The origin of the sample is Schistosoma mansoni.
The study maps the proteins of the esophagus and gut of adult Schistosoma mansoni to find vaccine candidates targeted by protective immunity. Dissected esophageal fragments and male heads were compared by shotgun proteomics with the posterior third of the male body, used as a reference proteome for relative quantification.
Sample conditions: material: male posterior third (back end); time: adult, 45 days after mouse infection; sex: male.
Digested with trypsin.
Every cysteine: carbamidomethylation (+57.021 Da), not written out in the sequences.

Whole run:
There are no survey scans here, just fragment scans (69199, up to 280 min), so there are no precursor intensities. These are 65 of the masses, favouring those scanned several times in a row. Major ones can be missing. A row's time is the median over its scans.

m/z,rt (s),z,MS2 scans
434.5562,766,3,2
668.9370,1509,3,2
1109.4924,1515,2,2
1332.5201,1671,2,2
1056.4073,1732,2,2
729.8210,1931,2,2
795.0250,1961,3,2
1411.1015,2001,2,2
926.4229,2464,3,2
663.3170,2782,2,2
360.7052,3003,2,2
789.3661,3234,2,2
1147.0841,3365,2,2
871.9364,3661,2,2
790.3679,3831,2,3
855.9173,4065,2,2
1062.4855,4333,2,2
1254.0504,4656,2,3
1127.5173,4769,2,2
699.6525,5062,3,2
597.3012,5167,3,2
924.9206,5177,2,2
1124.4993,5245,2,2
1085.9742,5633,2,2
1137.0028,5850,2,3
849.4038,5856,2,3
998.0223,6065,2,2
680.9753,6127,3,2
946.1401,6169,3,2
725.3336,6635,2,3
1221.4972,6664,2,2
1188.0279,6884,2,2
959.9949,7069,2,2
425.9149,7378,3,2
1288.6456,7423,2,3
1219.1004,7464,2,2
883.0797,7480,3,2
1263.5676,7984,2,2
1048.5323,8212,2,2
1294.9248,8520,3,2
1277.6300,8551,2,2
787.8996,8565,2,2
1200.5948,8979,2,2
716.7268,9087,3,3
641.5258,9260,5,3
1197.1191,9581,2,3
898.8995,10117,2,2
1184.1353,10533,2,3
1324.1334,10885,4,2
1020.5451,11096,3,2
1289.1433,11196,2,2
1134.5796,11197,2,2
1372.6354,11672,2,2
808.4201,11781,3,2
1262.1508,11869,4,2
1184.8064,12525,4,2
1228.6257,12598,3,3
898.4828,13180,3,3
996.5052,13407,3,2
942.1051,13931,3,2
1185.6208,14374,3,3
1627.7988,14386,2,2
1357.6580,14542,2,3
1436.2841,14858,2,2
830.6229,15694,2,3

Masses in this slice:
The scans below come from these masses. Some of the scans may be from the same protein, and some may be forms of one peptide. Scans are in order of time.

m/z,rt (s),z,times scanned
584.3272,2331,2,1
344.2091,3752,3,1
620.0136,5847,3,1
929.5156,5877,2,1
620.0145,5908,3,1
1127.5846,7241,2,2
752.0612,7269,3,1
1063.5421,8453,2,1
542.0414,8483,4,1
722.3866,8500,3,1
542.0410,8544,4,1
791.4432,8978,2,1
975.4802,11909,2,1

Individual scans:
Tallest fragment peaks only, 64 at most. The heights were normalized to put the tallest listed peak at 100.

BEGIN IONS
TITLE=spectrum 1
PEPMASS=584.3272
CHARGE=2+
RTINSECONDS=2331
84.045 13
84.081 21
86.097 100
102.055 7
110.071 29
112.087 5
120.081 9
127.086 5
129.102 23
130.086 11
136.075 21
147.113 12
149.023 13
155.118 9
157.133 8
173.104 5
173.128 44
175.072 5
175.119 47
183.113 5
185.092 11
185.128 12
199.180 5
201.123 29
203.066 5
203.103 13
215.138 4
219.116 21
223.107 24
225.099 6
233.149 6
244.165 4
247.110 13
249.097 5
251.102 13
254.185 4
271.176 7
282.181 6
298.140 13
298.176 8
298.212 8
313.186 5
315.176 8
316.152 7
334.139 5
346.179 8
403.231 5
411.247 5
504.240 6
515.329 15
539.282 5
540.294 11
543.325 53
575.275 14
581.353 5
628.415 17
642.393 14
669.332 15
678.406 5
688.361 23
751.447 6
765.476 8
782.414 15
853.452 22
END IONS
Assignments:
- y1, 175.119
- y4, 515.329
- y5, 628.415
- y6, 765.476
- b2, 201.123
- b3, 316.152
- b2-H2O, 183.113
- b3-H2O, 298.140
- a2, 173.128
- imm L/I, 86.097
- imm H, 110.071
- imm R-NH3, 112.087
Proposed sequence: LSDSHIIINR, 99%
Looks chimeric with: DSIAIEHVER (2+, m/z 584.80): b2 203.066, y3 403.231, y5 669.332, y6 782.414, y7 853.452

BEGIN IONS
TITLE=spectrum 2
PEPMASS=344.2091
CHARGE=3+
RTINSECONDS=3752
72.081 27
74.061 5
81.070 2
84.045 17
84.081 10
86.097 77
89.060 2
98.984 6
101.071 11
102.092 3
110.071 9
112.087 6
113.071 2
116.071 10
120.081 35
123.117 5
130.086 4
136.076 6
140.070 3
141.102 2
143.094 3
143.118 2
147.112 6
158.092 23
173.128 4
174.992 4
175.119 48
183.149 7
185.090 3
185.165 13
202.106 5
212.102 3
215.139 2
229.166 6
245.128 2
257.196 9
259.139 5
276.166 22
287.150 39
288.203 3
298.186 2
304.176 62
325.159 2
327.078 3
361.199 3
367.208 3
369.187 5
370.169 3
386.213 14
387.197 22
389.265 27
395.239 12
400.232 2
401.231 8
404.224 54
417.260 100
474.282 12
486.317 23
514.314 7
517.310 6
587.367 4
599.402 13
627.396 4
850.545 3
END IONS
Assignments:
- y1, 175.119
- y2, 276.166
- y3, 404.224
- y4, 517.310
- b2, 304.176
- b3, 417.260
- b4, 514.314
- b5, 627.396
- y1-NH3, 158.092
- y2-NH3, 259.139
- y3-H2O, 386.213
- y3-NH3, 387.197
- b2-NH3, 287.150
- b3-NH3, 400.232
- a3, 389.265
- a4, 486.317
- a5, 599.402
- imm T, 74.061
- imm Q-NH3, 84.045
- imm L/I, 86.097
- imm Q, 101.071
- imm R-NH3, 112.087
- imm F, 120.081
Proposed sequence: FRLPIQTR, 99%

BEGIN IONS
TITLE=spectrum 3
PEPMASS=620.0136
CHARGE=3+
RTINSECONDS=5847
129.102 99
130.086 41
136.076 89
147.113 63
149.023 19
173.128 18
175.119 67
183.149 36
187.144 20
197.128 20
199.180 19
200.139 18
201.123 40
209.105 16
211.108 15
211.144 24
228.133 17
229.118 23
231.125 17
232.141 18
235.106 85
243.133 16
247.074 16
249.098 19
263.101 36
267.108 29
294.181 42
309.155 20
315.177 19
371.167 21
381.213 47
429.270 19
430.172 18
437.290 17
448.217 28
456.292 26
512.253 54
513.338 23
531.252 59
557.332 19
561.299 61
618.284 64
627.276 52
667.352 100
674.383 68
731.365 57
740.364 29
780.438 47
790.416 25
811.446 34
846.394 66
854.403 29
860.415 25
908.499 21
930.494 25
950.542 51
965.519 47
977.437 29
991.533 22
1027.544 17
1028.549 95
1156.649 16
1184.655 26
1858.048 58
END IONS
Assignments:
- y1, 175.119
- y2, 232.141
- y4, 448.217
- y5, 561.299
- y6, 674.383
- y7, 811.446
- y8, 908.499
- y9, 965.519
- b6, 667.352
- b7, 780.438
- b9, 950.542
- b11, 1184.655
Proposed sequence: GRPQLDIIGPHLISEGR, 99%

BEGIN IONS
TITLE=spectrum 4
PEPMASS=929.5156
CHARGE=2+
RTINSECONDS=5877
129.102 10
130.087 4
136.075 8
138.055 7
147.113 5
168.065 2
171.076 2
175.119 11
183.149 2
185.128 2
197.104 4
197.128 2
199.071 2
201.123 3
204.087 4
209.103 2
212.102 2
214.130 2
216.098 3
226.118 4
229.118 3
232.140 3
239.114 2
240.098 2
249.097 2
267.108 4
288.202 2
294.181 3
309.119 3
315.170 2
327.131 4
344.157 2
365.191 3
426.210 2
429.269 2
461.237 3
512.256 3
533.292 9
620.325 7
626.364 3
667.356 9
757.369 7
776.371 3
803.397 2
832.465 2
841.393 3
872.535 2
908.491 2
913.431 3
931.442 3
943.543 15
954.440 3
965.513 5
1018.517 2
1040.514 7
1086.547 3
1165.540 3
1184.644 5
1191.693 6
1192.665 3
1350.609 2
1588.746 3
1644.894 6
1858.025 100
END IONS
Same neutral mass as scan 3, in a different charge state. Shared peaks include that scan's b6, b11, y1, y2, y8 and y9.
Assignments:
- y1, 175.119
- y2, 232.140
- y8, 908.491
- y9, 965.513
- y11, 1191.693
- y15, 1644.894
- b2, 214.130
- b6, 667.356
- b11, 1184.644
- y3-NH3, 344.157
- b2-NH3, 197.104
- precursor, 1858.025
Proposed sequence: GRPQLDIIGPHLISEGR, 90%

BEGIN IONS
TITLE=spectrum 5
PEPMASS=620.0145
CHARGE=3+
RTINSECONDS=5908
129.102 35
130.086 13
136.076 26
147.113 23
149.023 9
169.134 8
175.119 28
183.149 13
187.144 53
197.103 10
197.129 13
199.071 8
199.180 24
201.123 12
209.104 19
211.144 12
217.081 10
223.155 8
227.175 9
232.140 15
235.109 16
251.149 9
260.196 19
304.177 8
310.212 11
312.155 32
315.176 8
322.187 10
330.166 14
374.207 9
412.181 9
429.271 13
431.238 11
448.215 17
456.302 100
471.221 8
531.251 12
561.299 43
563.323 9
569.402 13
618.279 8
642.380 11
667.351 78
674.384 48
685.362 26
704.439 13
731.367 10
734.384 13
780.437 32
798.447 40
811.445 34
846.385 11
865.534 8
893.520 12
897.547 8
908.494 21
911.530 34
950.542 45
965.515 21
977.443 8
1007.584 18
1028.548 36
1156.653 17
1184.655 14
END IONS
Same precursor as scan 3. Shared peaks include that scan's y1, y2, y4, y5, y6, y7, y8 and y9.
Assignments:
- y1, 175.119
- y2, 232.140
- y4, 448.215
- y5, 561.299
- y6, 674.384
- y7, 811.445
- y8, 908.494
- y9, 965.515
- b6, 667.351
- b7, 780.437
- b8, 893.520
- b9, 950.542
- b11, 1184.655
- b2-NH3, 197.103
- a11, 1156.653
- internal ISE-H2O, 312.155
- internal ISE, 330.166
Proposed sequence: GRPQLDIIGPHLISEGR, 99%

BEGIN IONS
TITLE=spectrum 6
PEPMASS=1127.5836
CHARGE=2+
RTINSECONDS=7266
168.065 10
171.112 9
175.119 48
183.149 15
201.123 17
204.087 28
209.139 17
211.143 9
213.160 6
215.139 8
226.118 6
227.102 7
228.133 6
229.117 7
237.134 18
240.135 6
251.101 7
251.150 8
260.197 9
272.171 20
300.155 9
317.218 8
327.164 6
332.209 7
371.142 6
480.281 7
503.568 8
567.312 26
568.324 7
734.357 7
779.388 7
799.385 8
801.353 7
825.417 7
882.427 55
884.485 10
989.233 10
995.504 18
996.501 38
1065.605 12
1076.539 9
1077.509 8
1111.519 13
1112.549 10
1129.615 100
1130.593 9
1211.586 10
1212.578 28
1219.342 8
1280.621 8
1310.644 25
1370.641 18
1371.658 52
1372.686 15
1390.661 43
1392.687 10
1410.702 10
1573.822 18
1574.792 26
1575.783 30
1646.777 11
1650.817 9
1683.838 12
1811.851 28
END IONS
Assignments:
- y2, 260.197
- y3, 317.218
- y4, 480.281
- y5, 567.312
- y8, 882.427
- y9, 995.504
- y11, 1211.586
- y12, 1310.644
- y13-NH3, 1392.687
- b2-NH3, 211.143
Proposed sequence: KVVSASCIVVTDIGEESYGLK, 90%

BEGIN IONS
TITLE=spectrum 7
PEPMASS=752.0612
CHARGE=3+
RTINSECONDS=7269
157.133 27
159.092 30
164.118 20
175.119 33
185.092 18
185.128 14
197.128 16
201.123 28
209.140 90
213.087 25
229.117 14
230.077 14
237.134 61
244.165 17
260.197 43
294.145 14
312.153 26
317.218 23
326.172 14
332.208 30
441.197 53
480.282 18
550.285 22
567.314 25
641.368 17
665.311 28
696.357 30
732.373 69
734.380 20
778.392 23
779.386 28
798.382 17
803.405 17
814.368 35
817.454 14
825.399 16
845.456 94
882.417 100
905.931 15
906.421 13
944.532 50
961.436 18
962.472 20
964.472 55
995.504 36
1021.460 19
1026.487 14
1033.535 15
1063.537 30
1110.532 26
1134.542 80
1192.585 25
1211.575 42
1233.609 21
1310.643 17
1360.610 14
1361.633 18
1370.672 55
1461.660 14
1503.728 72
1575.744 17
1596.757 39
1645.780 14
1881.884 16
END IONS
The same neutral mass as scan 6, in a different charge state and at about the same time. Shared peaks include that scan's y2, y3, y4, y5, y8, y9, y11 and y12.
Assignments:
- y2, 260.197
- y3, 317.218
- y4, 480.282
- y5, 567.314
- y6, 696.357
- y7, 825.399
- y8, 882.417
- y9, 995.504
- y10, 1110.532
- y11, 1211.575
- y12, 1310.643
- y18^2, 964.472
- y20^2, 1063.537
- b7, 732.373
- b8, 845.456
- b9, 944.532
- y5-NH3, 550.285
- a8, 817.454
Proposed sequence: KVVSASCIVVTDIGEESYGLK, 99%

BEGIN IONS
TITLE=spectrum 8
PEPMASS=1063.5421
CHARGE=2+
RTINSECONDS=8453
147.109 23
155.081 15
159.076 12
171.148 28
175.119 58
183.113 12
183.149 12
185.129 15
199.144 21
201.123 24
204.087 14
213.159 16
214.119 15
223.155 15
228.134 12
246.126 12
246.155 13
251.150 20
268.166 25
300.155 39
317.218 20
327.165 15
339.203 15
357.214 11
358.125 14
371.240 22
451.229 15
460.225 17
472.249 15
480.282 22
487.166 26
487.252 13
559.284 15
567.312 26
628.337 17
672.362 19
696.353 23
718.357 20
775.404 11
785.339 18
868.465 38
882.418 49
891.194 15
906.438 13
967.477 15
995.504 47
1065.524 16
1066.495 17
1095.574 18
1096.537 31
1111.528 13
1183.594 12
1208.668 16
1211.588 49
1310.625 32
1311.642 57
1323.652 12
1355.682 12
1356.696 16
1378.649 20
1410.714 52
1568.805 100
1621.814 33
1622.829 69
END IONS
Relative to scan 6, this peptide measures about 128.08 Da lighter. Recurring here: that scan's y3, y4, y5, y8, y9 and y11.
Assignments:
- y3, 317.218
- y4, 480.282
- y5, 567.312
- y6, 696.353
- y8, 882.418
- y9, 995.504
- y11, 1211.588
- b2, 199.144
- b4, 357.214
- b3-H2O, 268.166
- b4-H2O, 339.203
- a2, 171.148
- internal IGE, 300.155
- internal SCIV, 460.225
Proposed sequence: VVSASCIVVTDIGEESYGLK, 99%

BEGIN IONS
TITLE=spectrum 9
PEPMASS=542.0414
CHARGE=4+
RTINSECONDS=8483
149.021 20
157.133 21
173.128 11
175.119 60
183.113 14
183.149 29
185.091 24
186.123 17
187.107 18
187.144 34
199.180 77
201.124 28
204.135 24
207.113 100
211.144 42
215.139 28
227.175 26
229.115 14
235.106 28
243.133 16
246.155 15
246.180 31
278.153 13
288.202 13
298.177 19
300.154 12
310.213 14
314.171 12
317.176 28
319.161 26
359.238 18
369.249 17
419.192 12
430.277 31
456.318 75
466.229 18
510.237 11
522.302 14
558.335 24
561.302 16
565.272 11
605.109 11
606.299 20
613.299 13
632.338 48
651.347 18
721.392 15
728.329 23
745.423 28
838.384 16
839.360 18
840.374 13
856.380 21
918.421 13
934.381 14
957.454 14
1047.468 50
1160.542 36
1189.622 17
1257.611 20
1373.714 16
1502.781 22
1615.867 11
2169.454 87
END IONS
Assignments:
- y2, 246.180
- y4, 456.318
- y8^3, 298.177
- y10, 1189.622
- y12, 1373.714
- y13, 1502.781
- y14, 1615.867
- b2, 235.106
- b4-H2O, 419.192
- a2, 207.113
- internal PLV, 310.213
- internal IEA, 314.171
Proposed sequence: AYTTLIEALCHEHGIPLVK, 90%

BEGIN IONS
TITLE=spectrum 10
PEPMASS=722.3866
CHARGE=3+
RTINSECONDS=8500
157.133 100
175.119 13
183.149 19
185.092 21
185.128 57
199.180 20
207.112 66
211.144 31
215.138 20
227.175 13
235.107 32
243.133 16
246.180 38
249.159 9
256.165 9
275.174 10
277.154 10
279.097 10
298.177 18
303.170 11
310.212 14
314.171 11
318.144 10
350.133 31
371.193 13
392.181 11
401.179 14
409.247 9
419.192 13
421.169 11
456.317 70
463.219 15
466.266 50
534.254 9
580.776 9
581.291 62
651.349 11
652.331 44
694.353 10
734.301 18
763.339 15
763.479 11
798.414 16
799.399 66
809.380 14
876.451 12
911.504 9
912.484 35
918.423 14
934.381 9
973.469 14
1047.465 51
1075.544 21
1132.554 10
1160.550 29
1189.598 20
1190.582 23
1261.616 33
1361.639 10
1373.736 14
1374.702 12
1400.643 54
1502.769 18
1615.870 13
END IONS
Same neutral mass as scan 9, in a different charge state and at about the same time. The peaks in common include scan 9's b2, y2, y4, y10, y12, y13 and y14.
Assignments:
- y2, 246.180
- y4, 456.317
- y7, 763.479
- y10, 1189.598
- y12, 1373.736
- y13, 1502.769
- y14, 1615.870
- b2, 235.107
- b3-H2O, 318.144
- b4-H2O, 419.192
- a2, 207.112
- internal PLV, 310.212
- internal IEA, 314.171
Proposed sequence: AYTTLIEALCHEHGIPLVK, 90%

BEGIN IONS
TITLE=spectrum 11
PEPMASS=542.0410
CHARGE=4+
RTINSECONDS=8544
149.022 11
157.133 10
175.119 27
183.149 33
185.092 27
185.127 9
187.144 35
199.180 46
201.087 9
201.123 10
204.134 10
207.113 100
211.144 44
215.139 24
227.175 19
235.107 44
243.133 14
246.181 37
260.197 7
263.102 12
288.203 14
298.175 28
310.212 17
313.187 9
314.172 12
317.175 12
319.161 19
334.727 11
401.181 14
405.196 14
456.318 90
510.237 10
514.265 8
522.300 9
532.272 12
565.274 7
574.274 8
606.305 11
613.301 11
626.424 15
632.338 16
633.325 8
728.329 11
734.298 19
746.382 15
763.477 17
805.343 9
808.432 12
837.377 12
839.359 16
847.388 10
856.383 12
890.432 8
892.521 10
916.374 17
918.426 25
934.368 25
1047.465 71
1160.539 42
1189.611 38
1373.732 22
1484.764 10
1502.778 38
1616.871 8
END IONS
Same precursor as scan 9. Shared peaks include that scan's b2, y2, y4, y8^3, y10, y12 and y13.
Assignments:
- y2, 246.181
- y4, 456.318
- y6, 626.424
- y7, 763.477
- y8, 892.521
- y8^3, 298.175
- y10, 1189.611
- y12, 1373.732
- y13, 1502.778
- y14^2, 808.432
- b2, 235.107
- y13-H2O, 1484.764
- b5-H2O, 532.272
- a2, 207.113
- internal PLV, 310.212
- internal IEA, 314.172
Proposed sequence: AYTTLIEALCHEHGIPLVK, 99%

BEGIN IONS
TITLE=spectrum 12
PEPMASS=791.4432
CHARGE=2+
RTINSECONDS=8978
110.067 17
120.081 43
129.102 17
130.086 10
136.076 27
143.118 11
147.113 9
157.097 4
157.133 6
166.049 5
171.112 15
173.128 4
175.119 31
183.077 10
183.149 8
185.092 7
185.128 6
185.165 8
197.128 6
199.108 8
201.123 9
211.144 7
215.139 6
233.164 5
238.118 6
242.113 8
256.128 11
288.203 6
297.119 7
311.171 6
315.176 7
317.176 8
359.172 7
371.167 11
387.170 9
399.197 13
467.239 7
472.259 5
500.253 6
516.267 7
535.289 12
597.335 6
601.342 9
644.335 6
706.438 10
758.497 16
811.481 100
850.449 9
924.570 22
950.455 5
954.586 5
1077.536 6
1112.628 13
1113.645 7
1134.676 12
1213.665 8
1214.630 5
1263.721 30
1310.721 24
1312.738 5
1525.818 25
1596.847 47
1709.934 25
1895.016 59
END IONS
Assignments:
- y1, 175.119
- y7, 601.342
- y9, 811.481
- y10, 924.570
- y12, 1112.628
- y13, 1213.665
- y14, 1310.721
- b2, 171.112
- b9-H2O, 850.449
- a2, 143.118
- internal PTG-H2O, 238.118
- internal PTG, 256.128
- internal PTGM, 387.170
- internal PTGML, 500.253
Proposed sequence: GLTPTGMLPLGALAGGR, 99%

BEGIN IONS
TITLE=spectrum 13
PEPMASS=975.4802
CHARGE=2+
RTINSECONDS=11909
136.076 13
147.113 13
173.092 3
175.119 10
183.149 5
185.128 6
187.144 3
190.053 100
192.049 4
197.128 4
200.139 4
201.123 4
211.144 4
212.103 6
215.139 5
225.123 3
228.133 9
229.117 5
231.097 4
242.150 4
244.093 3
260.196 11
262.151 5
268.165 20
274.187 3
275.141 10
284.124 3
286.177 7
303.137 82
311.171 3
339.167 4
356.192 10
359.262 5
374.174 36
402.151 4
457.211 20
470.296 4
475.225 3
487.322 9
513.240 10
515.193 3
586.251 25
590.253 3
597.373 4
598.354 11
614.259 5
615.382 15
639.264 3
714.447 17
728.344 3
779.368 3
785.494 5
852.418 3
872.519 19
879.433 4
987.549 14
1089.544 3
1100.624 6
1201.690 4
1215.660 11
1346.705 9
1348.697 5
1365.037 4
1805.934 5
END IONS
Assignments:
- y1, 147.113
- y2, 260.196
- y3, 359.262
- y4, 487.322
- y5, 615.382
- y6, 714.447
- y7, 785.494
- y8, 872.519
- y9, 987.549
- y10, 1100.624
- y11, 1215.660
- y12, 1346.705
- b1, 190.053
- b2, 303.137
- b3, 374.174
- b4, 475.225
- y4-NH3, 470.296
- y5-NH3, 598.354
- b4-H2O, 457.211
- b5-H2O, 586.251
- a2, 275.141
- internal AT, 173.092
- internal LA, 185.128
- internal VQ-CO, 200.139
- internal DL-CO, 201.123
- internal VQ, 228.133
- internal DL, 229.117
- internal TE, 231.097
- internal LAT-H2O, 268.165
- internal LAT, 286.177
- internal VQQ, 356.192
Proposed sequence: (+42.01)-M(+15.99)LATEMDLDSAVQQVLK, 99%

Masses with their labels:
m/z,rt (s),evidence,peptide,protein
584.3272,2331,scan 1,LSDSHIIINR,Serine/threonine-protein phosphatase (Q9NFN2)
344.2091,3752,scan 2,FRLPIQTR,40S ribosomal protein S12 (G4VAJ9)
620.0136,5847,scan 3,GRPQLDIIGPHLISEGR,Serine/threonine-protein phosphatase (Q9NFN2)
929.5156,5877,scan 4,GRPQLDIIGPHLISEGR,Serine/threonine-protein phosphatase (Q9NFN2)
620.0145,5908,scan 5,GRPQLDIIGPHLISEGR,Serine/threonine-protein phosphatase (Q9NFN2)
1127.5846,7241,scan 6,KVVSASCIVVTDIGEESYGLK,40S ribosomal protein S12 (G4VAJ9)
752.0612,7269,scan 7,KVVSASCIVVTDIGEESYGLK,40S ribosomal protein S12 (G4VAJ9)
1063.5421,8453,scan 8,VVSASCIVVTDIGEESYGLK,40S ribosomal protein S12 (G4VAJ9)
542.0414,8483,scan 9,AYTTLIEALCHEHGIPLVK,40S ribosomal protein S12 (G4VAJ9)
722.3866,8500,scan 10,AYTTLIEALCHEHGIPLVK,40S ribosomal protein S12 (G4VAJ9)
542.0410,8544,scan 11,AYTTLIEALCHEHGIPLVK,40S ribosomal protein S12 (G4VAJ9)
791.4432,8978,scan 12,GLTPTGMLPLGALAGGR,Serine/threonine-protein phosphatase (Q9NFN2)
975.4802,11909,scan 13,(+42.01)-M(+15.99)LATEMDLDSAVQQVLK,40S ribosomal protein S12 (G4VAJ9)

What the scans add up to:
- Scans 1, 3, 4, 5 and 12: 3 peptides of Serine/threonine-protein phosphatase (Q9NFN2). These scans cover residues 36-52, 421-437 and 498-507 of its 644 residues.
- Scans 2, 6, 7, 8, 9, 10, 11 and 13: 5 peptides of 40S ribosomal protein S12 (G4VAJ9). These scans cover residues 1-17, 54-72, 96-116 and 122-129 of its 131 residues.